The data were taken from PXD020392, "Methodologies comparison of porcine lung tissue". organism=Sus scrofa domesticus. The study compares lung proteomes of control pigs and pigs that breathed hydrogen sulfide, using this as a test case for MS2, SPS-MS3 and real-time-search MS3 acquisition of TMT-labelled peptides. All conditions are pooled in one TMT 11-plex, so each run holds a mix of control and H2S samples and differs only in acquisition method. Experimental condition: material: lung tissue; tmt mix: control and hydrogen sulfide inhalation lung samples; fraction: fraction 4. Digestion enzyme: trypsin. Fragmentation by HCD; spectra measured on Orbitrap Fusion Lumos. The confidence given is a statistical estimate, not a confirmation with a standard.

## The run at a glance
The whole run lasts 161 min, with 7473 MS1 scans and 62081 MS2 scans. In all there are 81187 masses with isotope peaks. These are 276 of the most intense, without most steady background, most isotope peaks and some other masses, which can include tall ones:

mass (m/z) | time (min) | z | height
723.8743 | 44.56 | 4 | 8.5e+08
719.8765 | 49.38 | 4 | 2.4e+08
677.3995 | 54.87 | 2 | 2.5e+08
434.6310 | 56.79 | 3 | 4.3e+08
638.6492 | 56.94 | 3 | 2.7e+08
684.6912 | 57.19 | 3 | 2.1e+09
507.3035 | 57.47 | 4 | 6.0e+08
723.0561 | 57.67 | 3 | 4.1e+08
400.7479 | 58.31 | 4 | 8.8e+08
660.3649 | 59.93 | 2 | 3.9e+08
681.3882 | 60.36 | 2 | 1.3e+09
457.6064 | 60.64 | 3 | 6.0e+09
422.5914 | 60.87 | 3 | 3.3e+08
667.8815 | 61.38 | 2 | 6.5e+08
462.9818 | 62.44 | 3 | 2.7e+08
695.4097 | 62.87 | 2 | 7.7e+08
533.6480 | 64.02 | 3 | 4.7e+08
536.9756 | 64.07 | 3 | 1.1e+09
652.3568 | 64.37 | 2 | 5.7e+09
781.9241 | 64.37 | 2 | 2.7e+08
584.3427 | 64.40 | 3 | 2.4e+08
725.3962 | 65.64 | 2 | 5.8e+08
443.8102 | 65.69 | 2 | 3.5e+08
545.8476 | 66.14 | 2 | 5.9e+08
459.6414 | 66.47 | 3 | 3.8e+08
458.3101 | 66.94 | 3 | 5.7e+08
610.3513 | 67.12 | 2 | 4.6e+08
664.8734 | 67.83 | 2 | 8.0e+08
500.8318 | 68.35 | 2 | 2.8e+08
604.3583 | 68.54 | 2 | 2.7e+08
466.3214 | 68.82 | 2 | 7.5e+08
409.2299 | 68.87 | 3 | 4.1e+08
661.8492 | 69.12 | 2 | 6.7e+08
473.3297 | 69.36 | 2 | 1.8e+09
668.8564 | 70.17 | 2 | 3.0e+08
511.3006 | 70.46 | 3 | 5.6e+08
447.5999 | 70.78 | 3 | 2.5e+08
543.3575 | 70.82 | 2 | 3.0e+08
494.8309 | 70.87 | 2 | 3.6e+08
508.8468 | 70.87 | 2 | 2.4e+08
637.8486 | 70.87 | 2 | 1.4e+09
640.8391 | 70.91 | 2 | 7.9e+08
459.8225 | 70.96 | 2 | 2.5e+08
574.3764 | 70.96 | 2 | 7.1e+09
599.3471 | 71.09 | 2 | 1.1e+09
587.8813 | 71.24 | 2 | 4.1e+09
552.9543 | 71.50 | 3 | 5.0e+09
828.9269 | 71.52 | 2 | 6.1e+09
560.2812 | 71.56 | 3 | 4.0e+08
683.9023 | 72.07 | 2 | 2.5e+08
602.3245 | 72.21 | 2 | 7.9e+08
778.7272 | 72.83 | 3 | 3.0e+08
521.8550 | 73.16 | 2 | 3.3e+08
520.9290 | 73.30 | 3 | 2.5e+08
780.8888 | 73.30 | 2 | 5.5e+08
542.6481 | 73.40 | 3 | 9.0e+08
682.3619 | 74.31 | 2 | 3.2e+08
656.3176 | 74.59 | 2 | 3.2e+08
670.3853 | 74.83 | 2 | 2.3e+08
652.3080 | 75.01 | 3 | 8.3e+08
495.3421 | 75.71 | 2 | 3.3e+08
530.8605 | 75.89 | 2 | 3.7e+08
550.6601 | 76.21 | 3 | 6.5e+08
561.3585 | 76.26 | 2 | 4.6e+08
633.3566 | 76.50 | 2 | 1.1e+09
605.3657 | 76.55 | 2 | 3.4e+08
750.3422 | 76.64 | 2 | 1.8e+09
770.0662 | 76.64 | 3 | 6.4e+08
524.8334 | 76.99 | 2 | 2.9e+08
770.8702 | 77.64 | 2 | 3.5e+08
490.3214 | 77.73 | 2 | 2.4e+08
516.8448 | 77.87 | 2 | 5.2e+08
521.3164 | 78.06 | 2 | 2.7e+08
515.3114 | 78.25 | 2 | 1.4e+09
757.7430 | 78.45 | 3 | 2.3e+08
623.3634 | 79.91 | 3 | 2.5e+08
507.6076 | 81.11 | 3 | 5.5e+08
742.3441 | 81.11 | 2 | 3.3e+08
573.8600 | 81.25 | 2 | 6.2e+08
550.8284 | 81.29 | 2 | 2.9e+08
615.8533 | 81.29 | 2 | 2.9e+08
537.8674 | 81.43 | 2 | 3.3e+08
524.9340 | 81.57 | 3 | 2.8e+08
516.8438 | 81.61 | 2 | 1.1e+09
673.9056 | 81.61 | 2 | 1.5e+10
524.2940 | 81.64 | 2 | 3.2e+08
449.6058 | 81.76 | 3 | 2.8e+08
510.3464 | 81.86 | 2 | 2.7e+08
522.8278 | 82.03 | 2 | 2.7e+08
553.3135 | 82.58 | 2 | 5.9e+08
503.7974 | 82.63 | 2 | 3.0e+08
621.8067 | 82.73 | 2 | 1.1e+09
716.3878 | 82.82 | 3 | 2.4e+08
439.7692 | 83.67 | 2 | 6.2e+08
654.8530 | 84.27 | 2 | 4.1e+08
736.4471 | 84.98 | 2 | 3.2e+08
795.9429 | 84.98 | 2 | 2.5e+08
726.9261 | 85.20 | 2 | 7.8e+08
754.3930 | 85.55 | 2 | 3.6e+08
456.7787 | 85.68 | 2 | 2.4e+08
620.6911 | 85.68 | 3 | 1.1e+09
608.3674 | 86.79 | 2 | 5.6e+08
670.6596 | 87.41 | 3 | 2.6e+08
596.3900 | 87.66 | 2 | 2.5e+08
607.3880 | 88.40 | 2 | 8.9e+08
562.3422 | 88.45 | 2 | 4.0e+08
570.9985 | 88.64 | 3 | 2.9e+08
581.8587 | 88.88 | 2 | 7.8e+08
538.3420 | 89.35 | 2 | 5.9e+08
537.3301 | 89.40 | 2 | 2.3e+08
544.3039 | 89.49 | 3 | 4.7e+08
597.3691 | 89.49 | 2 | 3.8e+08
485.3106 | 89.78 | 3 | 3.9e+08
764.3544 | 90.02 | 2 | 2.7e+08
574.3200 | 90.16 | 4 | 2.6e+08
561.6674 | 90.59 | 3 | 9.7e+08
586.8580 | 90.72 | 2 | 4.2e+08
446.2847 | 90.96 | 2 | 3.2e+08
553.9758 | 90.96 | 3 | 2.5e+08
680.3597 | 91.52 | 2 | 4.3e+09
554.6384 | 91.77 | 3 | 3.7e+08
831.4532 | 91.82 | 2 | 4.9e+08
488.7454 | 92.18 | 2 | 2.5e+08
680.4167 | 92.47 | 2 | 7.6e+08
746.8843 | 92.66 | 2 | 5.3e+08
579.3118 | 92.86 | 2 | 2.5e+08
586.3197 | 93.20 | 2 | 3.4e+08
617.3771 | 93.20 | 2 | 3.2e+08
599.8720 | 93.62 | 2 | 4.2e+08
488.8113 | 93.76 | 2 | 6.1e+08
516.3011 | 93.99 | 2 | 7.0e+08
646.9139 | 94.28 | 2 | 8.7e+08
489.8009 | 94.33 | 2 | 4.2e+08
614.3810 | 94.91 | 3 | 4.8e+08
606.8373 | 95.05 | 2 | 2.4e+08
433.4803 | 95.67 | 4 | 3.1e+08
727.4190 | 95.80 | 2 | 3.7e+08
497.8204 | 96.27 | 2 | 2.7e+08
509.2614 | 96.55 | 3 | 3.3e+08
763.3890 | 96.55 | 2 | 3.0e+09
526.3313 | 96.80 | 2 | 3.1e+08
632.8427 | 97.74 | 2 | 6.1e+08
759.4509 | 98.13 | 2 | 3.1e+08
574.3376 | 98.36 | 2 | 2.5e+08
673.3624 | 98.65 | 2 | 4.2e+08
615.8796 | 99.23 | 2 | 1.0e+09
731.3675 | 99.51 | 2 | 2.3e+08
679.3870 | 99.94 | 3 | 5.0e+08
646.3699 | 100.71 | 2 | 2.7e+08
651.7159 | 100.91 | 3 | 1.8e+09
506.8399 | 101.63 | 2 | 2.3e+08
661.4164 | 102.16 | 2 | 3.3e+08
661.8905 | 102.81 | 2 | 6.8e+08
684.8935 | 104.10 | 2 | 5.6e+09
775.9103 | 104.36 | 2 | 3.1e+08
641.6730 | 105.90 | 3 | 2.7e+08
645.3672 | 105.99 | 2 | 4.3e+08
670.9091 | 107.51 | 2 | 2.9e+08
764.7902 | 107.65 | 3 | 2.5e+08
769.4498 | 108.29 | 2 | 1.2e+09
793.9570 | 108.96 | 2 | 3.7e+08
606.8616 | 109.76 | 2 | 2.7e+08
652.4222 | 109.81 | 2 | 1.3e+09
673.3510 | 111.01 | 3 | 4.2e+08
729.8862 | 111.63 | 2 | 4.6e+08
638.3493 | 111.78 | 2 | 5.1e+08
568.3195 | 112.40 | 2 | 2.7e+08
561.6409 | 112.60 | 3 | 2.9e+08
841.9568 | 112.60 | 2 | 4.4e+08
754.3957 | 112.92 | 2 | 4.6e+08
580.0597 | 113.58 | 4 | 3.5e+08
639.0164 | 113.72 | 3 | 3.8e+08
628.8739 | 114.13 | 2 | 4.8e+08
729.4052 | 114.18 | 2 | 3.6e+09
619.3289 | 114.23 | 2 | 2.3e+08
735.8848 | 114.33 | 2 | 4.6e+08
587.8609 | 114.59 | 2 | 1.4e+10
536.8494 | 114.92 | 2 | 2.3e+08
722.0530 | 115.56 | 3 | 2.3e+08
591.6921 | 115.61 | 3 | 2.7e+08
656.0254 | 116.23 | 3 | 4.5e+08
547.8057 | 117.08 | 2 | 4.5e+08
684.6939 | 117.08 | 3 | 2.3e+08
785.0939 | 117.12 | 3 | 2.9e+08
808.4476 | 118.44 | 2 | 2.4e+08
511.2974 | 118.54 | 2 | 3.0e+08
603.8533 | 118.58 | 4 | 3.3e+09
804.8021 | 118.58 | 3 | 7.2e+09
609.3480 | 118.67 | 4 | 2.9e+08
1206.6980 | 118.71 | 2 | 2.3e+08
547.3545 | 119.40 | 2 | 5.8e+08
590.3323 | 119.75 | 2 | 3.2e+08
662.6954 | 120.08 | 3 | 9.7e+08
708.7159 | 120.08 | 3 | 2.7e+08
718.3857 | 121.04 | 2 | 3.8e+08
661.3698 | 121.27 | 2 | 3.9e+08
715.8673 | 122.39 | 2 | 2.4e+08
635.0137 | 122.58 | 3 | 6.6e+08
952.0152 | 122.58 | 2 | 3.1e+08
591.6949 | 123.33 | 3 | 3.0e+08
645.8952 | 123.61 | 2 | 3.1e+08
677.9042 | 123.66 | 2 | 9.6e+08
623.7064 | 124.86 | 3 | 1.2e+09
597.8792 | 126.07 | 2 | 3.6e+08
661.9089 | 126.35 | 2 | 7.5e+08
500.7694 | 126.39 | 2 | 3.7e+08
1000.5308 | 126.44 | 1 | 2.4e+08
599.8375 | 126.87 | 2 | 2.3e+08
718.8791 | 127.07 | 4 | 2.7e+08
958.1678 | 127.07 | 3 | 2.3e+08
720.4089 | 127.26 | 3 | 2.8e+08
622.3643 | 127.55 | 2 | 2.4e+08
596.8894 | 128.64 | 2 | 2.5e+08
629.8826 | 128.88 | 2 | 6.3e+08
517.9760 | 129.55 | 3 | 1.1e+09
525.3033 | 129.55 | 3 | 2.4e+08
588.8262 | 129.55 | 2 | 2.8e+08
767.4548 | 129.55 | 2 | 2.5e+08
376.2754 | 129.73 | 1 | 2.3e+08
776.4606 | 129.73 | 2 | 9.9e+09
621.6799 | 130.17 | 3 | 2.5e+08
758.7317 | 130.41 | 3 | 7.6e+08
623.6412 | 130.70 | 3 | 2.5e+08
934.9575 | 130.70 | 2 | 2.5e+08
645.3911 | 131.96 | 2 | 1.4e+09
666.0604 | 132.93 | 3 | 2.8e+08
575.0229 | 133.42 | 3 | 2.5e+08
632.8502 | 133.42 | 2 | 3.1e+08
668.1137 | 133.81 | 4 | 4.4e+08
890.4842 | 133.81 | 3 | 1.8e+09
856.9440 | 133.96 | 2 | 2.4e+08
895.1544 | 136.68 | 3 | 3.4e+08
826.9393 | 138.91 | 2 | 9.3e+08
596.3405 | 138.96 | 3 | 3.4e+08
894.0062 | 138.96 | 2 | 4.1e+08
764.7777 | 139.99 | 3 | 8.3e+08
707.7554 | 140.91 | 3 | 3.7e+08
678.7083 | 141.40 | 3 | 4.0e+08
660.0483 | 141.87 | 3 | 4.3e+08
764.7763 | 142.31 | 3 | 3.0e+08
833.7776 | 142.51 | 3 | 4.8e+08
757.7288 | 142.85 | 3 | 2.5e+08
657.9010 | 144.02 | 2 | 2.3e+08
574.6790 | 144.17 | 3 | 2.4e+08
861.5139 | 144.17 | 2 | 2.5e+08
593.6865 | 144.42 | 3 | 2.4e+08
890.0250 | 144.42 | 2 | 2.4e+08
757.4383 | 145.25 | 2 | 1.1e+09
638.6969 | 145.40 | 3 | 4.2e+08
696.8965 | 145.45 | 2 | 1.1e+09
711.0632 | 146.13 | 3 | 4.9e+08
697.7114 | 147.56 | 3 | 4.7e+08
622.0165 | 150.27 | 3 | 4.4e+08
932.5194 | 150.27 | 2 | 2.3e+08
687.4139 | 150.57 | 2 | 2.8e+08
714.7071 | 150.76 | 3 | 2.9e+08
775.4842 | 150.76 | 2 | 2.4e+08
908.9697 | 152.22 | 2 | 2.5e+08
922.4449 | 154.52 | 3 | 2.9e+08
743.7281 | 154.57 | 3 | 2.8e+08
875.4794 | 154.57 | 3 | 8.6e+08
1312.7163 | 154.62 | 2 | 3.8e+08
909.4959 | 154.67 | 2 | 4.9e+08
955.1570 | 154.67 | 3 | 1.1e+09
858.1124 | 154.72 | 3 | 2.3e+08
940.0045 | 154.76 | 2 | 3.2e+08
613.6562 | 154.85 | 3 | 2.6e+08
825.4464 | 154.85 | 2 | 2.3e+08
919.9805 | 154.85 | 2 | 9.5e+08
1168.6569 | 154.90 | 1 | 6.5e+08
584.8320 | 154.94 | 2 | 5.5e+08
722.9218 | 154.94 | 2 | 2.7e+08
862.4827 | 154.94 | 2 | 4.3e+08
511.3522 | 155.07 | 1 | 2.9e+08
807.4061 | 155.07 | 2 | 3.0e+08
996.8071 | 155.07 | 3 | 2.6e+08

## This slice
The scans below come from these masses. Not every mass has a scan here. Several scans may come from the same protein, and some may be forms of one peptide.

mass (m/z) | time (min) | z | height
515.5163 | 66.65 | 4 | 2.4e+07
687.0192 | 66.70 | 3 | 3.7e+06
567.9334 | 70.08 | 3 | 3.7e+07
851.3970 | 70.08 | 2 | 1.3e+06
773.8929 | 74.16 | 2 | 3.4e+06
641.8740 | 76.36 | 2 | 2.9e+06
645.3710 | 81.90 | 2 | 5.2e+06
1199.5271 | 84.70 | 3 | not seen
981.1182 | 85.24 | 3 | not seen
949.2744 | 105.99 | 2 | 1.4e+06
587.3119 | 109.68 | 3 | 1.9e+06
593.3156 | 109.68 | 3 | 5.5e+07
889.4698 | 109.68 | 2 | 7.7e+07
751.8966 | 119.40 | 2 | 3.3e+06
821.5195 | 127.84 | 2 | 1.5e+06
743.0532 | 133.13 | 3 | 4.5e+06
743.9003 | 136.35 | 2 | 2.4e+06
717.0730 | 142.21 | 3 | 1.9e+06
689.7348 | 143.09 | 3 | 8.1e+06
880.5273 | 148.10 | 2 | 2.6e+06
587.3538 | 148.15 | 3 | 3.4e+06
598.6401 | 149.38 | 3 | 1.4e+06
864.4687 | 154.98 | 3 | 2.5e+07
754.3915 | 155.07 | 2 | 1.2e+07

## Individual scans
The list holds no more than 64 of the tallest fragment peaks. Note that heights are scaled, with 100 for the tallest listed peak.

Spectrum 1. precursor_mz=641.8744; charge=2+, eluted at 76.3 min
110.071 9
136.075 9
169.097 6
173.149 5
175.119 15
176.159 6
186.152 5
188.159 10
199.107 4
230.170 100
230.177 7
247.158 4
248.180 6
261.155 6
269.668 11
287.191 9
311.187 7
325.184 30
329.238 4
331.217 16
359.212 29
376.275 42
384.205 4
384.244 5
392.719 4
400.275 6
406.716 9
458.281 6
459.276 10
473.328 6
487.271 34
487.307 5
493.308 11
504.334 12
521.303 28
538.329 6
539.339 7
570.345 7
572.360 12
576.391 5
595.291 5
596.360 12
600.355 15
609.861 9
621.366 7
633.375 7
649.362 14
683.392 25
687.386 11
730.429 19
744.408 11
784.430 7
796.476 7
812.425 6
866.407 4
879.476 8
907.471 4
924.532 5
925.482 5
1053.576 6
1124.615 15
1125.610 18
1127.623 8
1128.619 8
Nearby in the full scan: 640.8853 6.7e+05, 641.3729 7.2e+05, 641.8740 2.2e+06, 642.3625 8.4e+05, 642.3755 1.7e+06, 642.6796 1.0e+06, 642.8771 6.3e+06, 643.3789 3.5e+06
Interpreted peaks: 376.275 [y1], 539.339 [y2], 596.360 [y3], 683.392 [y4], 796.476 [y5], 924.532 [y6], 359.212 [b1], 487.271 [b2], 600.355 [b3], 687.386 [b4], 744.408 [b5], 907.471 [b6], 331.217 [a1], 459.276 [a2], 572.360 [a3], 879.476 [a6], 136.075 [imm Y], 230.170 [tag ion]
Rank 1: [+229.1629]-EQLSGYK[+229.1629] (prob. 99%)
Protein: Serine/threonine-protein kinase TAO2 (TAOK2, A0A8D1HVQ2)

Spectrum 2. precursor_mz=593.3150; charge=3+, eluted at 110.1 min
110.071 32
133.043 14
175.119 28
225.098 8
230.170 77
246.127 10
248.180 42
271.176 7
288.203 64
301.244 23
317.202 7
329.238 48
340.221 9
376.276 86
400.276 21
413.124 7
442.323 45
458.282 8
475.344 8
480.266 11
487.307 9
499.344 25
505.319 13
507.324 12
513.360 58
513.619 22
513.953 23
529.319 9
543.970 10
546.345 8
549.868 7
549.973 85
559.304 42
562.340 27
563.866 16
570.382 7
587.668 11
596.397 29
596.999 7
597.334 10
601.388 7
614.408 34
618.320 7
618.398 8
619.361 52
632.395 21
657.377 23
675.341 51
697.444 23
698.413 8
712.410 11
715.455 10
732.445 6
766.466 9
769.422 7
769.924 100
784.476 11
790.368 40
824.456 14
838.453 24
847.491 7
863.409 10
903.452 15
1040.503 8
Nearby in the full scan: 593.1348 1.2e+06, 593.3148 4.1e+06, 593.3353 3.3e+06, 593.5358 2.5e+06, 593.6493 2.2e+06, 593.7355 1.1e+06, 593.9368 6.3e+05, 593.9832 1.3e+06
Interpreted peaks: 175.119 [y1], 288.203 [y2], 618.320 [y5], 675.341 [y6], 790.368 [y7], 903.452 [y8], 329.238 [b1], 442.323 [b2], 513.360 [b3], 614.408 [b4], 715.455 [b5], 271.176 [y2-NH3], 596.397 [b4-H2O], 697.444 [b5-H2O], 301.244 [a1], 133.043 [imm C(cam)], 230.170 [tag ion]
Rank 1: [+229.1629]-VIATTC[+57.0215]LDGSQDLR (prob. 99%)
Protein: Histidine-rich glycoprotein (A0A8D1ISJ5)

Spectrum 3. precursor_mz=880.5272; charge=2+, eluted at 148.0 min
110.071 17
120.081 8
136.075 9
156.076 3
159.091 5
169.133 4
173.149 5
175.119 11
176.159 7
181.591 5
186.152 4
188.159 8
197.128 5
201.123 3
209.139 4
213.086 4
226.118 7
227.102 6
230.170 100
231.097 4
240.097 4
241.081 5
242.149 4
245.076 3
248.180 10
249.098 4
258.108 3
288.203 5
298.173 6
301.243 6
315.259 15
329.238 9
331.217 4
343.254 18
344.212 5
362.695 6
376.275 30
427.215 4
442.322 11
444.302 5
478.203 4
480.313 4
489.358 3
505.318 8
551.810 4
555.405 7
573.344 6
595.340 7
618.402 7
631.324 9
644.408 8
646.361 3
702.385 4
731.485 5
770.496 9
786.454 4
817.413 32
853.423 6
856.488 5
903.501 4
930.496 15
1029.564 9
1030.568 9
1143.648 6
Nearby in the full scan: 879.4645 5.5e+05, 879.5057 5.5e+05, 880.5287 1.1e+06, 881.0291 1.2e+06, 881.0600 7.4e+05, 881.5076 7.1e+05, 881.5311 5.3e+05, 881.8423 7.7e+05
Interpreted peaks: 376.275 [y1], 505.318 [y2], 618.402 [y3], 731.485 [y4], 343.254 [b1], 444.302 [b2], 573.344 [b3], 702.385 [b4], 817.413 [b5], 930.496 [b6], 1029.564 [b7], 315.259 [a1], 230.170 [tag ion], 1030.568 [b7+i]
Rank 1: [+229.1629]-LTEEDLVLLEK[+229.1629] (prob. 99%)
Protein: Phospholipase A-2-activating protein (PLAA, A0A0B8RTC9)

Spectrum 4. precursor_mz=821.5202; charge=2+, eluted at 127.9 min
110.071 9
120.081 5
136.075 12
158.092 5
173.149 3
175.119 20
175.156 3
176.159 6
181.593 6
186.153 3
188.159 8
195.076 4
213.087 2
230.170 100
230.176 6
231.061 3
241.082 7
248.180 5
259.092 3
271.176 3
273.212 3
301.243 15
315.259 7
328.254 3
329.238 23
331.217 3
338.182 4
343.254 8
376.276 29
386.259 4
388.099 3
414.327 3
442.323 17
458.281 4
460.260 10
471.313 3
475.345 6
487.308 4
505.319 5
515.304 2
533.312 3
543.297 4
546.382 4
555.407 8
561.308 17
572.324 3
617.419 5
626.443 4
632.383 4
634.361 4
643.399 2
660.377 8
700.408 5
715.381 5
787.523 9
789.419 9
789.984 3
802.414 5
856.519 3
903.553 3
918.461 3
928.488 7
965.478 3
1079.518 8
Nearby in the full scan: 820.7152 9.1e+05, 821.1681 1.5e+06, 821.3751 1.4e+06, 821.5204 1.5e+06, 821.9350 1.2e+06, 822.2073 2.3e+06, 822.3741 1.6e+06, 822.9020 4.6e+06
Interpreted peaks: none made
Rank 1: unknown

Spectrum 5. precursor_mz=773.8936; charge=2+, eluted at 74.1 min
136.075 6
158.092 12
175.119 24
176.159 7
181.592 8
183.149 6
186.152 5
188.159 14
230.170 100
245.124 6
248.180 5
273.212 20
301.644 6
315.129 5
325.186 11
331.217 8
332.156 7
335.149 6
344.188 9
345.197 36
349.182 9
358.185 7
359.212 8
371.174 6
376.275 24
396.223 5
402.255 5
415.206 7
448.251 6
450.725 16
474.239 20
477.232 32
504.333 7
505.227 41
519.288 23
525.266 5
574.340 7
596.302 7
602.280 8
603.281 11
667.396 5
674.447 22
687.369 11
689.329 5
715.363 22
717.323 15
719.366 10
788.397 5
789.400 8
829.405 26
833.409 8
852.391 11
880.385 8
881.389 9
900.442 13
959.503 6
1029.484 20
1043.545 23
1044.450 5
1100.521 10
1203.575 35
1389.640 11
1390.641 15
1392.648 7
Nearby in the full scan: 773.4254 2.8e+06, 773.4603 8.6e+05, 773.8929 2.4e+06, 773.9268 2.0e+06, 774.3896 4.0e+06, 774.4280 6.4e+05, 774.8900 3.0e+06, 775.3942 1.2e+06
Interpreted peaks: 376.275 [y1], 504.333 [y2], 667.396 [y3], 359.212 [b1], 474.239 [b2], 603.281 [b3], 717.323 [b4], 880.385 [b5], 331.217 [a1], 689.329 [a4], 852.391 [a5], 136.075 [imm Y], 230.170 [tag ion], 881.389 [b5+i]
Rank 1: [+229.1629]-EDENYYQK[+229.1629] (prob. 90%)
Protein: Nostrin (A0A8D1G287)
Likely interfering peptide: [+229.1629]-DC[+57.0215]PLNAEAVSSR, charge 2, m/z 774.39; its peaks: 175.119 [y1], 349.182 [y3], 448.251 [y4], 505.227 [b2], 519.288 [y5], 602.280 [b3], 715.363 [b4], 719.366 [y7], 829.405 [b5], 833.409 [y8], 900.442 [b6], 1029.484 [b7], 1043.545 [y10], 1100.521 [b8], 1203.575 [y11]

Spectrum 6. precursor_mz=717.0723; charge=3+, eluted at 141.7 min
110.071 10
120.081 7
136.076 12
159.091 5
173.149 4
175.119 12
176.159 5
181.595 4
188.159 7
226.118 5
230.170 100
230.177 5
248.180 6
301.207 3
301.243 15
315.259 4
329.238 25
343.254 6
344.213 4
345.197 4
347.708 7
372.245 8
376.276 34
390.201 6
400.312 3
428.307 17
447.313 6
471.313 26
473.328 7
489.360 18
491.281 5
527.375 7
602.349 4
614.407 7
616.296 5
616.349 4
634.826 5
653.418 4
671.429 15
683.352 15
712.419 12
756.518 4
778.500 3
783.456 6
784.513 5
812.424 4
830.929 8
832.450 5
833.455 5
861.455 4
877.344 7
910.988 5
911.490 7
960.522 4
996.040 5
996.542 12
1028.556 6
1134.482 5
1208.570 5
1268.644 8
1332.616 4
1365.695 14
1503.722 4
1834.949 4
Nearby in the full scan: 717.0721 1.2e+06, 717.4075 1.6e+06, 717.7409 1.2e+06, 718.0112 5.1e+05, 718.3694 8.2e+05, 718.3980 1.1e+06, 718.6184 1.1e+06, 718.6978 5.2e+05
Interpreted peaks: 376.276 [y1], 489.360 [y2], 1268.644 [y9], 634.826 [y9^2], 1365.695 [y10], 683.352 [y10^2], 861.455 [y14^2], 910.988 [y15^2], 329.238 [b1], 428.307 [b2], 527.375 [b3], 614.407 [b4], 671.429 [b5], 784.513 [b6], 653.418 [b5-H2O], 301.243 [a1], 400.312 [a2], 756.518 [a6], 159.091 [imm W], 230.170 [tag ion], 911.490 [y15^2+i]
Rank 1: [+229.1629]-VVVSGLPPSGSWQDLK[+229.1629] with a sodium ion in place of a proton (+21.982 Da) (unlocalised) (prob. 90%)
Protein: Serine/arginine-rich splicing factor 1 (SRSF1, Q3YLA6)

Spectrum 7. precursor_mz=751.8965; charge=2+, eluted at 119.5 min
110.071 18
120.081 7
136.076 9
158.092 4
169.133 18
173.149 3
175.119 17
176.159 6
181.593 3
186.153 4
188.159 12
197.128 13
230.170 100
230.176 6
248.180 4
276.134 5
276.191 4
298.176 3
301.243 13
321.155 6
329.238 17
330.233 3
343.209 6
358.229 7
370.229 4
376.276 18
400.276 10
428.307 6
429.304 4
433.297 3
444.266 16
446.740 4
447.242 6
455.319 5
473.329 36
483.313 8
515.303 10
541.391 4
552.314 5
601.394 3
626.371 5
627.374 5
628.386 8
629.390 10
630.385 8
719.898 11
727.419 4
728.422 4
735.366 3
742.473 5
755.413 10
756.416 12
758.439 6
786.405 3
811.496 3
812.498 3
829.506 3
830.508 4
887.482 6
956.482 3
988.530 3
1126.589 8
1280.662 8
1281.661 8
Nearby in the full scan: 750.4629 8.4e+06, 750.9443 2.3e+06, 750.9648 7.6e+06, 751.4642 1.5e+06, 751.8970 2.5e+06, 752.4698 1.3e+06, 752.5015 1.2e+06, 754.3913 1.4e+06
Interpreted peaks: 175.119 [y1], 552.314 [y4], 956.482 [y7], 1126.589 [y9], 158.092 [y1-NH3], 321.155 [y2-NH3], 370.229 [b2-CH4SO], 483.313 [b3-CH4SO], 630.385 [b4-CH4SO], 758.439 [b5-CH4SO], 887.482 [b6-CH4SO], 988.530 [b7-CH4SO], 719.898 [precursor-CH4SO^2], 120.081 [imm F], 136.076 [imm Y], 230.170 [tag ion]
Rank 1: [+229.1629]-M[+15.9949]GIFQETLYR (prob. 90%)
Protein: Solute carrier family 35 member B4 (A0A8D0XLK7)

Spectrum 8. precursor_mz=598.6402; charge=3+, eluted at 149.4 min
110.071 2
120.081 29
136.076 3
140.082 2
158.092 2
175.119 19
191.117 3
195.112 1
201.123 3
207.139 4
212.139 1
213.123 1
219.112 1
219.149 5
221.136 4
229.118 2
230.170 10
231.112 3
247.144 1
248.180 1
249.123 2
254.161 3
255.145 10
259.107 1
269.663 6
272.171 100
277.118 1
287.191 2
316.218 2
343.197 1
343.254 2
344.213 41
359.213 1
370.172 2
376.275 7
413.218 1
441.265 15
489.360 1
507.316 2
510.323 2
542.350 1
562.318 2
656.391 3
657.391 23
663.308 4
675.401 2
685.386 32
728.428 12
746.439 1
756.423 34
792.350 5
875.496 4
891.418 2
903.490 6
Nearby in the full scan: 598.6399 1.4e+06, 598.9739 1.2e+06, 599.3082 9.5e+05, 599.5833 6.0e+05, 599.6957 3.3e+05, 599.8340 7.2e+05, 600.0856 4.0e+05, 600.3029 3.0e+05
Interpreted peaks: 175.119 [y1], 272.171 [y2], 663.308 [y5], 792.350 [y6], 891.418 [y7], 287.191 [b1], 344.213 [b2], 441.265 [b3], 685.386 [b5], 756.423 [b6], 903.490 [b7], 158.092 [y1-NH3], 254.161 [y2-H2O], 255.145 [y2-NH3], 370.172 [y3-NH3], 316.218 [a2], 657.391 [a5], 728.428 [a6], 875.496 [a7], 191.117 [int(FA-CO)], 195.112 [int(PP)], 201.123 [int(VE-CO)], 219.112 [int(FA)], 219.149 [int(FV-CO)], 229.118 [int(VE)], 247.144 [int(FV)], 249.123 [int(EF-CO)], 259.107 [int(EF-H2O)], 277.118 [int(EF)], 413.218 [int(PPFA)], 120.081 [imm F], 230.170 [tag ion]
Rank 1: [+229.1629]-GGPPFAFVEFEDPR (prob. 99%)
Protein: Serine/arginine-rich splicing factor 1 (SRSF1, Q3YLA6)

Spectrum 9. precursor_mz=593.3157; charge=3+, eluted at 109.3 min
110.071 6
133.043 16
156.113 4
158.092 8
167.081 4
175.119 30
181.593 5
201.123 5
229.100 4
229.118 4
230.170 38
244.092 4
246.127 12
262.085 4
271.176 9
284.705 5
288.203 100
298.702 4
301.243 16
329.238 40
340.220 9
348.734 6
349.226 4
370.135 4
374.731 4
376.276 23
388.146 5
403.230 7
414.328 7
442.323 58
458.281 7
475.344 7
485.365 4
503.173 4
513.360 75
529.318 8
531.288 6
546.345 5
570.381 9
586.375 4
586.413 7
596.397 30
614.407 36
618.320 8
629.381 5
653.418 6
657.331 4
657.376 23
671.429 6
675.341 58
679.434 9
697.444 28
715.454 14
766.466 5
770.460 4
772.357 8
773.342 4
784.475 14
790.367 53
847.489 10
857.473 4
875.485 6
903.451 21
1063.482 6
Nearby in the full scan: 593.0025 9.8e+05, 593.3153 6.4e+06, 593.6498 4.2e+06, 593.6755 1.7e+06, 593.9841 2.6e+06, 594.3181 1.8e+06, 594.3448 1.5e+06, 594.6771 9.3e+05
Same precursor as scan 2. Shared peaks include that scan's b4, b5, y1, y2, y5, y6, y7 and y8.
Interpreted peaks: 175.119 [y1], 288.203 [y2], 403.230 [y3], 531.288 [y4], 618.320 [y5], 675.341 [y6], 790.367 [y7], 903.451 [y8], 1063.482 [y9], 329.238 [b1], 442.323 [b2], 513.360 [b3], 614.407 [b4], 715.454 [b5], 875.485 [b6], 158.092 [y1-NH3], 271.176 [y2-NH3], 657.331 [y6-H2O], 772.357 [y7-H2O], 773.342 [y7-NH3], 596.397 [b4-H2O], 697.444 [b5-H2O], 857.473 [b6-H2O], 301.243 [a1], 414.328 [a2], 485.365 [a3], 586.413 [a4], 847.489 [a6], 201.123 [int(LD-CO)], 229.118 [int(LD)], 244.092 [int(QD)], 262.085 [int(TC[+57.0215])], 388.146 [int(DGSQ)], 133.043 [imm C(cam)], 230.170 [tag ion]
Rank 1: [+229.1629]-VIATTC[+57.0215]LDGSQDLR (prob. 99%)
Protein: Histidine-rich glycoprotein (A0A8D1ISJ5)

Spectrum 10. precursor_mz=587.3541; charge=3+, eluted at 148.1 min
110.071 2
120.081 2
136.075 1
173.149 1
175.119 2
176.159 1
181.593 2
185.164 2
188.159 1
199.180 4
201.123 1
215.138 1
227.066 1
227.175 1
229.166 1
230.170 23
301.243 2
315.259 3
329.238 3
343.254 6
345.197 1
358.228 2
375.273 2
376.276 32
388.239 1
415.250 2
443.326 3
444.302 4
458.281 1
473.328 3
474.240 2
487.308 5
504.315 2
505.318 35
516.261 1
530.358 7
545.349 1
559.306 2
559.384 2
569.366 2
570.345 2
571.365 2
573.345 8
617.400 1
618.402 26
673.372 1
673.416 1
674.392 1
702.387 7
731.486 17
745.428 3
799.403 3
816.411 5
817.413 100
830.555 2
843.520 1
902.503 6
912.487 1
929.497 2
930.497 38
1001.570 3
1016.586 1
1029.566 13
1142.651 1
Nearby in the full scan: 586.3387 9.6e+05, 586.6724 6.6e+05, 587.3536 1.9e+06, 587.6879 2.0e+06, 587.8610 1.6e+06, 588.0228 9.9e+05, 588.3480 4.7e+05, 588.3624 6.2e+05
The same neutral mass as scan 3, in a different charge state and at about the same time. The peaks in common include that scan's b4, b5, b6, b7, y1, y2, y3 and y4.
Interpreted peaks: 376.276 [y1], 505.318 [y2], 618.402 [y3], 731.486 [y4], 830.555 [y5], 343.254 [b1], 444.302 [b2], 573.345 [b3], 702.387 [b4], 817.413 [b5], 930.497 [b6], 1029.566 [b7], 1142.651 [b8], 487.308 [y2-H2O], 799.403 [b5-H2O], 912.487 [b6-H2O], 315.259 [a1], 545.349 [a3], 674.392 [a4], 902.503 [a6], 1001.570 [a7], 199.180 [int(LL-CO)], 227.175 [int(LL)], 230.170 [tag ion]
Rank 1: [+229.1629]-LTEEDLVLLEK[+229.1629] (prob. 99%)
Protein: Phospholipase A-2-activating protein (PLAA, A0A0B8RTC9)

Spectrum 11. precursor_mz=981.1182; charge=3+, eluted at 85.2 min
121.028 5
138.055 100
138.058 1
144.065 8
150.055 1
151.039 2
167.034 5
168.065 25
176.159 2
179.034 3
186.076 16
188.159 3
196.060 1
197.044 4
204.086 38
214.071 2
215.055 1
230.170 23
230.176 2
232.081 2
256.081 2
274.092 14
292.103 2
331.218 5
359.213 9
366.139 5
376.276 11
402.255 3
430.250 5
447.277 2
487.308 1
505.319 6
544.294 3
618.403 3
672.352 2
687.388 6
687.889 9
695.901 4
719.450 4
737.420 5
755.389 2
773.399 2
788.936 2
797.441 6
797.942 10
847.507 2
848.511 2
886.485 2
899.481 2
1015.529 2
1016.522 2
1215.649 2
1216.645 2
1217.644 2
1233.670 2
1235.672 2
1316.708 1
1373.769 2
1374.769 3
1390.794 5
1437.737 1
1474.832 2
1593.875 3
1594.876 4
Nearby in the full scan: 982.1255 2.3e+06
Interpreted peaks: 376.276 [y1], 505.319 [y2], 618.403 [y3], 719.450 [y4], 847.507 [y5], 359.213 [b1], 430.250 [b2], 544.294 [b3], 672.352 [b4], 773.399 [b5], 886.485 [b6], 1015.529 [b7], 487.308 [y2-H2O], 755.389 [b5-H2O], 331.218 [a1], 402.255 [a2], 138.055 [HexNAc fragment], 144.065 [HexNAc fragment], 168.065 [HexNAc-2H2O], 186.076 [HexNAc-H2O], 204.086 [HexNAc], 274.092 [NeuAc-H2O], 292.103 [NeuAc], 366.139 [HexHexNAc], 695.901 [Y0^2], 797.441 [Y1^2], 1390.794 [Y0], 1593.875 [Y1], 230.170 [tag ion], 797.942 [Y1^2+i], 848.511 [y5+i], 1594.876 [Y1+i]
Rank 1: [+229.1629]-EAN[+1548.5448]QTLEK[+229.1629] at M+2 (prob. 90%)
Protein: Histidine-rich glycoprotein (A0A8D1ISJ5)

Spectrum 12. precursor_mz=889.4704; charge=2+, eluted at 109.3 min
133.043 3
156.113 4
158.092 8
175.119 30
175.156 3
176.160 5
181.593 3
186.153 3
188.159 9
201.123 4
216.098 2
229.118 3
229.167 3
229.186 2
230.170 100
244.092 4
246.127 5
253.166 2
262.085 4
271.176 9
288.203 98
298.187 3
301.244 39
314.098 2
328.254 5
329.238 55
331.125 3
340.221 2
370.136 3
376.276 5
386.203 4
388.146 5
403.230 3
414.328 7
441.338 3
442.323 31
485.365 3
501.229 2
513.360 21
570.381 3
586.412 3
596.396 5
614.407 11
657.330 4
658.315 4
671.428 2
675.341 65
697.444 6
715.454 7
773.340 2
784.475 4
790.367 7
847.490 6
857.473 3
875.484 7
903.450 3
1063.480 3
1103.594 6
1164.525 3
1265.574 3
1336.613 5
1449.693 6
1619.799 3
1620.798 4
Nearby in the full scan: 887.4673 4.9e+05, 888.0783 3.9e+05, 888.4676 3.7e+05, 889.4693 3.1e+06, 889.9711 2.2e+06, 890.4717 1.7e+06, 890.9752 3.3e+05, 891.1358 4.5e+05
Same neutral mass as scan 9, at another charge and at about the same time. Recurring here: that scan's b6, y1, y2, y3, y6, y7, y8 and y9.
Interpreted peaks: 175.119 [y1], 288.203 [y2], 403.230 [y3], 675.341 [y6], 790.367 [y7], 903.450 [y8], 1063.480 [y9], 1164.525 [y10], 1265.574 [y11], 1336.613 [y12], 1449.693 [y13], 329.238 [b1], 442.323 [b2], 513.360 [b3], 614.407 [b4], 715.454 [b5], 875.484 [b6], 1103.594 [b8], 158.092 [y1-NH3], 271.176 [y2-NH3], 386.203 [y3-NH3], 657.330 [y6-H2O], 658.315 [y6-NH3], 773.340 [y7-NH3], 596.396 [b4-H2O], 697.444 [b5-H2O], 857.473 [b6-H2O], 301.244 [a1], 414.328 [a2], 485.365 [a3], 586.412 [a4], 847.490 [a6], 201.123 [int(LD-CO)], 216.098 [int(SQ)], 229.118 [int(LD)], 244.092 [int(QD)], 262.085 [int(TC[+57.0215])], 331.125 [int(SQD)], 388.146 [int(DGSQ)], 133.043 [imm C(cam)], 230.170 [tag ion]
Rank 1: [+229.1629]-VIATTC[+57.0215]LDGSQDLR (prob. 99%)
Protein: Histidine-rich glycoprotein (A0A8D1ISJ5)

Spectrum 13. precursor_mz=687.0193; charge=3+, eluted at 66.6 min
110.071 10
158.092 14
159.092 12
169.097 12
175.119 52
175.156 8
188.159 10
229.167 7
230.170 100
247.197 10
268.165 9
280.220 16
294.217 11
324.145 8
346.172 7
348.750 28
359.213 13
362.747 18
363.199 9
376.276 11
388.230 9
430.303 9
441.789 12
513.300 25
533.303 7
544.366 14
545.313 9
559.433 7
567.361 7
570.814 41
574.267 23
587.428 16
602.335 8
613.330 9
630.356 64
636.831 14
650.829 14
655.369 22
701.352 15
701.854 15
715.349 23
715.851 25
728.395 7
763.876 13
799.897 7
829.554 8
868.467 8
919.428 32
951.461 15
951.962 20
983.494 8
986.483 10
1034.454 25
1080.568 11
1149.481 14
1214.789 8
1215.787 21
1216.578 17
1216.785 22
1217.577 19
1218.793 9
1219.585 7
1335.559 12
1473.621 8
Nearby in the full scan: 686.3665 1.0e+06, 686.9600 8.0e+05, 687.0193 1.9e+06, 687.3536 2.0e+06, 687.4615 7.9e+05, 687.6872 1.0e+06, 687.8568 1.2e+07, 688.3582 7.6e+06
Interpreted peaks: 175.119 [y1], 363.199 [y3], 533.303 [y5], 630.356 [y6], 919.428 [y8], 1034.454 [y9], 1149.481 [y10], 1335.559 [y11], 587.428 [b1], 294.217 [b1^2], 362.747 [b2^2], 513.300 [b4^2], 570.814 [b5^2], 650.829 [b6^2], 715.349 [b7^2], 763.876 [b8^2], 158.092 [y1-NH3], 346.172 [y3-NH3], 613.330 [y6-NH3], 559.433 [a1], 169.097 [int(PA)], 268.165 [int(PAV)], 324.145 [int(HW)], 110.071 [imm H], 159.092 [imm W], 230.170 [tag ion], 715.851 [b7^2+i]
Rank 1: [+229.1629]-K[+229.1629]HWDDC[+57.0215]EPAVSTR (prob. 99%)
Protein: Histidine-rich glycoprotein (A0A8D1ISJ5)

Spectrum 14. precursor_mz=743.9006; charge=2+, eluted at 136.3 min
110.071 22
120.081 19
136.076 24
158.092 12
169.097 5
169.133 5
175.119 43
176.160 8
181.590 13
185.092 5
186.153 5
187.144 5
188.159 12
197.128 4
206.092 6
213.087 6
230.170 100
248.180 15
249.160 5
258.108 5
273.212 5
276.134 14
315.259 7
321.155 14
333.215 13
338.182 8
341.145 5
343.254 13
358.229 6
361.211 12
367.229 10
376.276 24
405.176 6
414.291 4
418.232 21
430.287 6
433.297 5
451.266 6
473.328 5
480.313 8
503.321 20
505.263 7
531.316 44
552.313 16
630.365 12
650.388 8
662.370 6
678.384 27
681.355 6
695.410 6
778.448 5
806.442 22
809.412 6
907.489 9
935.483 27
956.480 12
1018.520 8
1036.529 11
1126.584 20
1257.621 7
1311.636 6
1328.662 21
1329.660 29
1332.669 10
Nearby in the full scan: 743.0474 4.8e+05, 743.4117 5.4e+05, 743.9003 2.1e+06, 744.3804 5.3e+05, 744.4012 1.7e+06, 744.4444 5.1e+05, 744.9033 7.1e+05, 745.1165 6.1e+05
Against scan 7, the neutral mass is about 15.99 Da lighter. The peaks in common include that scan's y1, y4, y7 and y9.
Interpreted peaks: 175.119 [y1], 338.182 [y2], 451.266 [y3], 552.313 [y4], 681.355 [y5], 809.412 [y6], 956.480 [y7], 1126.584 [y9], 361.211 [b1], 418.232 [b2], 531.316 [b3], 678.384 [b4], 806.442 [b5], 935.483 [b6], 1036.529 [b7], 158.092 [y1-NH3], 321.155 [y2-NH3], 1018.520 [b7-H2O], 333.215 [a1], 503.321 [a3], 650.388 [a4], 778.448 [a5], 907.489 [a6], 258.108 [int(QE)], 276.134 [int(FQ)], 405.176 [int(FQE)], 120.081 [imm F], 136.076 [imm Y], 230.170 [tag ion]
Rank 1: [+229.1629]-MGIFQETLYR (prob. 99%)
Protein: Solute carrier family 35 member B4 (A0A8D0XLK7)

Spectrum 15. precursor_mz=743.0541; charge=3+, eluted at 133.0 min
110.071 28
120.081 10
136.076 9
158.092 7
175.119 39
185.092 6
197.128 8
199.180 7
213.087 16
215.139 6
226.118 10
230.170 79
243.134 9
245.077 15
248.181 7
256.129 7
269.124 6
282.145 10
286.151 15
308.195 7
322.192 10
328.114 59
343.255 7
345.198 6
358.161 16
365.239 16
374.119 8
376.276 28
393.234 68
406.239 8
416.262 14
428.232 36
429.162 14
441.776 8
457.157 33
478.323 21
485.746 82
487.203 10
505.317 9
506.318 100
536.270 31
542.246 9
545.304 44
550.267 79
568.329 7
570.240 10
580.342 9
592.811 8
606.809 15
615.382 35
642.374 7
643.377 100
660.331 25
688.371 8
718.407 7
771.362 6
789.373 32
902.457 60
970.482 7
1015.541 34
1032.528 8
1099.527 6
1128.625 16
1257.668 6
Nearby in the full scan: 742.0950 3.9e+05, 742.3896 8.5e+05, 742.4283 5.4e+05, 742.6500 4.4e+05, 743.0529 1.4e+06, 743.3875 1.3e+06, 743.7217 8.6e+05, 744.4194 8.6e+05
Interpreted peaks: 175.119 [y1], 416.262 [y3], 545.304 [y4], 660.331 [y5], 789.373 [y6], 902.457 [y7], 1015.541 [y8], 1128.625 [y9], 1257.668 [y10], 393.234 [b1], 506.318 [b2], 643.377 [b3], 322.192 [b3^2], 428.232 [b5^2], 970.482 [b6], 485.746 [b6^2], 1099.527 [b7], 550.267 [b7^2], 606.809 [b8^2], 158.092 [y1-NH3], 286.151 [y2-NH3], 771.362 [y6-H2O], 365.239 [a1], 478.323 [a2], 615.382 [a3], 185.092 [int(PD-CO)], 213.087 [int(PD)], 215.139 [int(EL-CO)], 243.134 [int(EL)], 245.077 [int(DE)], 328.114 [int(PDD)], 358.161 [int(DEL)], 374.119 [int(EDE)], 457.157 [int(PDDE)], 487.203 [int(LEDE)], 570.240 [int(PDDEL)], 110.071 [imm H], 136.076 [imm Y], 230.170 [tag ion]
Rank 1: [+229.1629]-YIHPDDELILEDELQR (prob. 99%)
Protein: DNA polymerase delta subunit 2 (A0A287AST5)

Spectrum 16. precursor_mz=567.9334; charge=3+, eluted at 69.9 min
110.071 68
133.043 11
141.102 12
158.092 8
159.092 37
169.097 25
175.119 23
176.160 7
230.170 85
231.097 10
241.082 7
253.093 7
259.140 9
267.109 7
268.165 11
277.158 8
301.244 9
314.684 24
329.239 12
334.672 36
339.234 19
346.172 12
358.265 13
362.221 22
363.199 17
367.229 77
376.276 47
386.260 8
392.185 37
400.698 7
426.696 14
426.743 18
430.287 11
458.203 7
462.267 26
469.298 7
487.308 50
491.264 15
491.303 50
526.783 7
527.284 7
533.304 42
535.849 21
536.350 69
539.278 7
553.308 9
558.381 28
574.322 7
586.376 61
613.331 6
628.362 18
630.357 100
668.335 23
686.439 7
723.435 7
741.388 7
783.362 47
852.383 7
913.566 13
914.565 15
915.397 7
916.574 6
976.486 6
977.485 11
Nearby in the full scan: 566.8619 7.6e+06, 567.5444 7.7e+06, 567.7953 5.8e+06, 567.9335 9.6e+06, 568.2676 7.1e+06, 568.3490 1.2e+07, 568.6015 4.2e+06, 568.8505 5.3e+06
Compared with scan 13, this peptide measures about 357.26 Da lighter. Recurring here: scan 13's y1, y3, y5 and y6. Moved by the same mass, divided by the ion's charge: that scan's b4^2 to 334.672 (b3^2 here), b5^2 to 392.185 (b4^2 here).
Interpreted peaks: 175.119 [y1], 363.199 [y3], 462.267 [y4], 533.304 [y5], 630.357 [y6], 367.229 [b1], 553.308 [b2], 277.158 [b2^2], 668.335 [b3], 334.672 [b3^2], 783.362 [b4], 392.185 [b4^2], 158.092 [y1-NH3], 259.140 [y2-NH3], 346.172 [y3-NH3], 613.331 [y6-NH3], 741.388 [y7-H2O], 339.234 [a1], 141.102 [int(PA-CO)], 169.097 [int(PA)], 268.165 [int(PAV)], 110.071 [imm H], 133.043 [imm C(cam)], 159.092 [imm W], 230.170 [tag ion]
Rank 1: [+229.1629]-HWDDC[+57.0215]EPAVSTR (prob. 99%)
Protein: Histidine-rich glycoprotein (A0A8D1ISJ5)

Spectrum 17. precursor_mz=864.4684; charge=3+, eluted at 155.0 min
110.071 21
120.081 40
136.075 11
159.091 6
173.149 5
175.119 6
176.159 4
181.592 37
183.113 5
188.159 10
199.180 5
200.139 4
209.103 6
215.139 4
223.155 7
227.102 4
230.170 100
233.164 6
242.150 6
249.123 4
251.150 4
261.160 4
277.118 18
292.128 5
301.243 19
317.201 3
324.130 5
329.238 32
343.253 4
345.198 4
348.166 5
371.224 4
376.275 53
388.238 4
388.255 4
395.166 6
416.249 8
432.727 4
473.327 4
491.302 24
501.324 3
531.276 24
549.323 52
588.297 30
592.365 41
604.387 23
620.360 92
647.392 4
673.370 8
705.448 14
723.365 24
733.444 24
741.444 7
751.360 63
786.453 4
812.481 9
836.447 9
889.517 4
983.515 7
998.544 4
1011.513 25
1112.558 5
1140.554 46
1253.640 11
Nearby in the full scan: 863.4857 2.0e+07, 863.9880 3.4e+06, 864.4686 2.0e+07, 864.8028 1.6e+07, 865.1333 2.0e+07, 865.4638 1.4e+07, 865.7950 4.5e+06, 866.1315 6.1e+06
Interpreted peaks: 376.275 [y1], 491.302 [y2], 604.387 [y3], 741.444 [y4], 371.224 [y4^2], 812.481 [y5], 998.544 [y7], 416.249 [b1], 531.276 [b2], 588.297 [b3], 751.360 [b4], 1011.513 [b6], 1140.554 [b7], 1253.640 [b8], 388.255 [a1], 723.365 [a4], 983.515 [a6], 1112.558 [a7], 324.130 [int(DAH)], 395.166 [int(ADAH)], 110.071 [imm H], 120.081 [imm F], 136.075 [imm Y], 159.091 [imm W], 230.170 [tag ion]
Rank 1: [+229.1629]-WDGYLFELLQVADAHLDK[+229.1629] (prob. 99%)
Protein: Histidine-rich glycoprotein (A0A8D1ISJ5)

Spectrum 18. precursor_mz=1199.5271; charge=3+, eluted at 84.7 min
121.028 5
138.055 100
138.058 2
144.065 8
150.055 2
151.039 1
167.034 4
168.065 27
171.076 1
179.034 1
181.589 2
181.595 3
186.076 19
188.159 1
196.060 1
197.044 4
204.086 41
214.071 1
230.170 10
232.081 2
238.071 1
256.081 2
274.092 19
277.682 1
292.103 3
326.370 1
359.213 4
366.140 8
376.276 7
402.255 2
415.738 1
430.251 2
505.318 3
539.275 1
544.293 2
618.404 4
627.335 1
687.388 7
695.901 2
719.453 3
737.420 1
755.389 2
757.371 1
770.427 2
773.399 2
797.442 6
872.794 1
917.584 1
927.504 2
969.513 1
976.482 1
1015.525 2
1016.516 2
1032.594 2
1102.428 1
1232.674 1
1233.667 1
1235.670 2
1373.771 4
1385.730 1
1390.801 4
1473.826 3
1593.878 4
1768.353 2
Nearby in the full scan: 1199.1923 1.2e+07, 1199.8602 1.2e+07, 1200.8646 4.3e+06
Interpreted peaks: 376.276 [y1], 505.318 [y2], 618.404 [y3], 719.453 [y4], 1032.594 [y7], 359.213 [b1], 430.251 [b2], 544.293 [b3], 773.399 [b5], 1015.525 [b7], 755.389 [b5-H2O], 402.255 [a2], 138.055 [HexNAc fragment], 144.065 [HexNAc fragment], 168.065 [HexNAc-2H2O], 186.076 [HexNAc-H2O], 204.086 [HexNAc], 274.092 [NeuAc-H2O], 292.103 [NeuAc], 366.140 [HexHexNAc], 695.901 [Y0^2], 797.442 [Y1^2], 1390.801 [Y0], 1593.878 [Y1], 230.170 [tag ion]
Rank 1: [+229.1629]-EAN[+2204.7724]QTLEK[+229.1629] at M+1 (prob. 90%)
Protein: Histidine-rich glycoprotein (A0A8D1ISJ5)

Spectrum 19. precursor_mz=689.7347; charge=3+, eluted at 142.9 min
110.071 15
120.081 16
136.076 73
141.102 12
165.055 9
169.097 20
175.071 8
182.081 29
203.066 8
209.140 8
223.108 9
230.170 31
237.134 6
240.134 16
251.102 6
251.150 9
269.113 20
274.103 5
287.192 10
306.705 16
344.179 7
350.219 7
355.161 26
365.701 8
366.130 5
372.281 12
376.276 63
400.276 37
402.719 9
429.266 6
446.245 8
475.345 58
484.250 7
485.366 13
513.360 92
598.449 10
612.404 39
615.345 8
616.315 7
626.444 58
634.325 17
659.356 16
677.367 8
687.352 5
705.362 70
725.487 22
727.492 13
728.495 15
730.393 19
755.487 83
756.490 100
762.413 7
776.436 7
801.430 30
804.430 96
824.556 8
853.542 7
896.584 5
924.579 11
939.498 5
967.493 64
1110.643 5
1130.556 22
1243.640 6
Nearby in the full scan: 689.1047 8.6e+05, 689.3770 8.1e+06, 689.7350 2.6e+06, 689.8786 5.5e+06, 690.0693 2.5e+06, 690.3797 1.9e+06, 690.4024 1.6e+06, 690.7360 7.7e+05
Interpreted peaks: 376.276 [y1], 475.345 [y2], 612.404 [y3], 306.705 [y3^2], 725.487 [y4], 824.556 [y5], 446.245 [b2], 634.325 [b4], 705.362 [b5], 804.430 [b6], 967.493 [b7], 1130.556 [b8], 1243.640 [b9], 616.315 [b4-H2O], 687.352 [b5-H2O], 677.367 [a5], 776.436 [a6], 939.498 [a7], 209.140 [int(HV-CO)], 237.134 [int(HV)], 251.150 [int(LH)], 350.219 [int(VLH)], 110.071 [imm H], 136.076 [imm Y], 230.170 [tag ion]
Rank 1: [+229.1629]-SESTAVYYLVLHVK[+229.1629] (prob. 99%)
Protein: Histidine-rich glycoprotein (A0A8D1ISJ5)

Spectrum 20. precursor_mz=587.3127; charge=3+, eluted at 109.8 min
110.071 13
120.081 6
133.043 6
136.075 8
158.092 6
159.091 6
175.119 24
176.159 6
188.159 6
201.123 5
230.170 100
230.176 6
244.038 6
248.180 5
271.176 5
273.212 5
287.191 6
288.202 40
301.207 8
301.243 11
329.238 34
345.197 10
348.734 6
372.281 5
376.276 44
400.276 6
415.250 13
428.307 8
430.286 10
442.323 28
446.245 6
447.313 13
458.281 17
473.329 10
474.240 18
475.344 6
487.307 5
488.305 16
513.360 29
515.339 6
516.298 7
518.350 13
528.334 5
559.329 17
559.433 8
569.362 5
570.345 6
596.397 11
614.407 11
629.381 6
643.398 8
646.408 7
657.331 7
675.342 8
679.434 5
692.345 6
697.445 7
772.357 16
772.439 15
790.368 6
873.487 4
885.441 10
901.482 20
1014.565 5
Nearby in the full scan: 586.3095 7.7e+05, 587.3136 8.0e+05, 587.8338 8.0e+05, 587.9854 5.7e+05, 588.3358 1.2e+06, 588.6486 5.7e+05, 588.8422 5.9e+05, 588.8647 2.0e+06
Compared with scan 2, this peptide measures about 18.01 Da lighter. Shared peaks include that scan's b1, b2, b3, b4, y1, y2, y6 and y7. Shifted by that mass: that scan's b5 to 697.445.
Interpreted peaks: 175.119 [y1], 288.202 [y2], 675.342 [y6], 790.368 [y7], 329.238 [b1], 442.323 [b2], 513.360 [b3], 614.407 [b4], 697.445 [b5], 158.092 [y1-NH3], 271.176 [y2-NH3], 657.331 [y6-H2O], 772.357 [y7-H2O], 885.441 [y8-H2O], 596.397 [b4-H2O], 679.434 [b5-H2O], 301.243 [a1], 133.043 [imm C(cam)], 230.170 [tag ion]
Rank 1: [+229.1629]-VIATT[-18.0106]C[+57.0215]LDGSQDLR (prob. 55%); else [+229.1629]-VIATTC[+57.0215]LD[-18.0106]GSQDLR (prob. 15%); else [+229.1629]-VIATTC[+57.0215]LDGS[-18.0106]QDLR (prob. 5%); else [+229.1629]-VIAT[-18.0106]TC[+57.0215]LDGSQDLR (prob. 5%)
The site of the modification is ambiguous.
Protein: Histidine-rich glycoprotein (A0A8D1ISJ5)

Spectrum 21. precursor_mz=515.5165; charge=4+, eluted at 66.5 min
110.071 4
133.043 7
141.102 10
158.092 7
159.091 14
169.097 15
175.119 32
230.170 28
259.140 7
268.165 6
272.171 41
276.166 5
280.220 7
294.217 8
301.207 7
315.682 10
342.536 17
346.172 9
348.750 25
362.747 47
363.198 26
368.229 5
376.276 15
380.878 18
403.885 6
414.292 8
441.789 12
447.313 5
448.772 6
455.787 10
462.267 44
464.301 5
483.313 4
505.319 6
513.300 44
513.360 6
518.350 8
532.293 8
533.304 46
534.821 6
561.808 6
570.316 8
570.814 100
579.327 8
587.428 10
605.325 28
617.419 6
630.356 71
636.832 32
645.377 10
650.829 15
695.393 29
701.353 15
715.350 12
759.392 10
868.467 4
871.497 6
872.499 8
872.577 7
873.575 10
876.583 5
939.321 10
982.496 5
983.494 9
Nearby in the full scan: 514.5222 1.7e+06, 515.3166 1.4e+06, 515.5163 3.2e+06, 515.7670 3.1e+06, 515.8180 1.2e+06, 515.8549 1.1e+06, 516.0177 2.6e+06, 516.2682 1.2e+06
Same neutral mass as scan 13, at another charge and at about the same time. Recurring here: that scan's b4^2, b5^2, b6^2, b7^2, y1, y3, y5 and y6.
Interpreted peaks: 175.119 [y1], 276.166 [y2], 363.198 [y3], 462.267 [y4], 533.304 [y5], 630.356 [y6], 315.682 [y6^2], 759.392 [y7], 587.428 [b1], 294.217 [b1^2], 362.747 [b2^2], 455.787 [b3^2], 513.300 [b4^2], 342.536 [b4^3], 570.814 [b5^2], 380.878 [b5^3], 650.829 [b6^2], 715.350 [b7^2], 158.092 [y1-NH3], 259.140 [y2-NH3], 346.172 [y3-NH3], 561.808 [b5-H2O^2], 141.102 [int(PA-CO)], 169.097 [int(PA)], 268.165 [int(PAV)], 110.071 [imm H], 133.043 [imm C(cam)], 159.091 [imm W], 230.170 [tag ion]
Rank 1: [+229.1629]-K[+229.1629]HWDDC[+57.0215]EPAVSTR (prob. 99%)
Protein: Histidine-rich glycoprotein (A0A8D1ISJ5)

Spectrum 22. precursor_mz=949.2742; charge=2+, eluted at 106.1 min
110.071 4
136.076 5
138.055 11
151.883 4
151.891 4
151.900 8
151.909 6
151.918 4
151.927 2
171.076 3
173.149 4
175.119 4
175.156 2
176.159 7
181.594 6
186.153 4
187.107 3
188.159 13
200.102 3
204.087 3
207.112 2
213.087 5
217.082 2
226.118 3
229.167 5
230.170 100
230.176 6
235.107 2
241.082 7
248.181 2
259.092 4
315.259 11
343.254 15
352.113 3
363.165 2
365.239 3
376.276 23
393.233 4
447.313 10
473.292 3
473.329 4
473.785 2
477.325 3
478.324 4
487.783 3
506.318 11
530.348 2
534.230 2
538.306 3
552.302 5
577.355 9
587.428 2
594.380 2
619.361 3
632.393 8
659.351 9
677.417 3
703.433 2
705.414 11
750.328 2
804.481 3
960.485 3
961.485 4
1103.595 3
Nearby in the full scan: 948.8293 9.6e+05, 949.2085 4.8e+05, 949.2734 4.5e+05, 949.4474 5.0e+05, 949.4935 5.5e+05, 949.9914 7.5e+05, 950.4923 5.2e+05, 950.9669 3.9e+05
Interpreted peaks: none made
Rank 1: unidentified

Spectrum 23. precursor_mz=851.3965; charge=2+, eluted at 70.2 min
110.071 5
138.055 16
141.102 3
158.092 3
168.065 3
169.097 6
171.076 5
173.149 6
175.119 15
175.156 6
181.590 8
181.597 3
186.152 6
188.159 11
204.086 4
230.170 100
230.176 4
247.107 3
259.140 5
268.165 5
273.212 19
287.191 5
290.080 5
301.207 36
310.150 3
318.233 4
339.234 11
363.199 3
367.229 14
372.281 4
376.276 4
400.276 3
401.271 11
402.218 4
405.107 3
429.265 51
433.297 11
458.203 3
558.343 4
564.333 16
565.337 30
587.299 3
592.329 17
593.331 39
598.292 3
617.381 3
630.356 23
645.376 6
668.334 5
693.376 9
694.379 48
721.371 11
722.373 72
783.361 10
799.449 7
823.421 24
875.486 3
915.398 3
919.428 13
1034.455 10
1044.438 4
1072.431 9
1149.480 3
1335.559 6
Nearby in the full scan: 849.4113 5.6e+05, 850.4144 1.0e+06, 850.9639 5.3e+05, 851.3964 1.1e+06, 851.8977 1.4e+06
The same neutral mass as scan 16, at another charge and at about the same time. Recurring here: that scan's b1, b3, b4, y1, y3 and y6.
Interpreted peaks: 175.119 [y1], 363.199 [y3], 630.356 [y6], 919.428 [y8], 1034.455 [y9], 1149.480 [y10], 1335.559 [y11], 367.229 [b1], 668.334 [b3], 783.361 [b4], 1072.431 [b6], 158.092 [y1-NH3], 259.140 [y2-NH3], 339.234 [a1], 1044.438 [a6], 110.071 [imm H], 230.170 [tag ion]
Rank 1: [+229.1629]-HWDDC[+57.0215]EPAVSTR (prob. 99%)
Protein: Histidine-rich glycoprotein (A0A8D1ISJ5)

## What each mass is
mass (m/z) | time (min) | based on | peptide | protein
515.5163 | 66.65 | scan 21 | [+229.1629]-K[+229.1629]HWDDC[+57.0215]EPAVSTR | Histidine-rich glycoprotein (A0A8D1ISJ5)
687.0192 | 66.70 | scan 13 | [+229.1629]-K[+229.1629]HWDDC[+57.0215]EPAVSTR | Histidine-rich glycoprotein (A0A8D1ISJ5)
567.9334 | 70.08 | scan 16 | [+229.1629]-HWDDC[+57.0215]EPAVSTR | Histidine-rich glycoprotein (A0A8D1ISJ5)
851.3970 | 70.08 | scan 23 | [+229.1629]-HWDDC[+57.0215]EPAVSTR | Histidine-rich glycoprotein (A0A8D1ISJ5)
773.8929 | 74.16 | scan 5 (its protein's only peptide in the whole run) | [+229.1629]-EDENYYQK[+229.1629] | Nostrin (A0A8D1G287) (rests on one peptide)
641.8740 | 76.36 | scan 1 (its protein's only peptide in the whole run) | [+229.1629]-EQLSGYK[+229.1629] | TAOK2 (rests on one peptide)
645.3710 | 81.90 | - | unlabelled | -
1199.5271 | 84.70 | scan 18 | [+229.1629]-EAN[+2204.7724]QTLEK[+229.1629] at M+1 | Histidine-rich glycoprotein (A0A8D1ISJ5)
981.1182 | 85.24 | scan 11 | [+229.1629]-EAN[+1548.5448]QTLEK[+229.1629] at M+2 | Histidine-rich glycoprotein (A0A8D1ISJ5)
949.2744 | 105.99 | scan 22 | unlabelled | -
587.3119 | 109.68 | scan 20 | [+229.1629]-VIATT[-18.0106]C[+57.0215]LDGSQDLR (site uncertain) | Histidine-rich glycoprotein (A0A8D1ISJ5)
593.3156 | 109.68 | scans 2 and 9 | [+229.1629]-VIATTC[+57.0215]LDGSQDLR | Histidine-rich glycoprotein (A0A8D1ISJ5)
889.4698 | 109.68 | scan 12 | [+229.1629]-VIATTC[+57.0215]LDGSQDLR | Histidine-rich glycoprotein (A0A8D1ISJ5)
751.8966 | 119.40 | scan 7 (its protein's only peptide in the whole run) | [+229.1629]-M[+15.9949]GIFQETLYR | Solute carrier family 35 member B4 (A0A8D0XLK7) (rests on one peptide)
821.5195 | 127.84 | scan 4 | unlabelled | -
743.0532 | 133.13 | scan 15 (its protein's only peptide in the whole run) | [+229.1629]-YIHPDDELILEDELQR | DNA polymerase delta subunit 2 (A0A287AST5) (rests on one peptide)
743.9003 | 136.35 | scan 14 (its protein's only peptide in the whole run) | [+229.1629]-MGIFQETLYR | Solute carrier family 35 member B4 (A0A8D0XLK7) (rests on one peptide)
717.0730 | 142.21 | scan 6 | [+229.1629]-VVVSGLPPSGSWQDLK[+229.1629], carrying a sodium ion in place of a proton (+21.982 Da) at an undetermined site | SRSF1
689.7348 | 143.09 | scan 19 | [+229.1629]-SESTAVYYLVLHVK[+229.1629] | Histidine-rich glycoprotein (A0A8D1ISJ5)
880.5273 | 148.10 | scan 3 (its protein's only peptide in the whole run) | [+229.1629]-LTEEDLVLLEK[+229.1629] | PLAA (rests on one peptide)
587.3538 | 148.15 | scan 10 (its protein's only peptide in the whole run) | [+229.1629]-LTEEDLVLLEK[+229.1629] | PLAA (rests on one peptide)
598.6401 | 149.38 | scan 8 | [+229.1629]-GGPPFAFVEFEDPR | SRSF1
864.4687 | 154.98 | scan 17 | [+229.1629]-WDGYLFELLQVADAHLDK[+229.1629] | Histidine-rich glycoprotein (A0A8D1ISJ5)
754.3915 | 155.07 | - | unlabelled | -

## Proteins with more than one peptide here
- Scans 2, 9, 11, 12, 13, 16, 17, 18, 19, 20, 21 and 23: 6 peptides of Histidine-rich glycoprotein (A0A8D1ISJ5). These scans cover residues 46-77, 87-99, 110-123 and 160-167 of its 561 residues.
- Scans 6 and 8: 2 peptides of Serine/arginine-rich splicing factor 1 (SRSF1, Q3YLA6). These scans cover residues 52-65 and 123-138 of its 248 residues.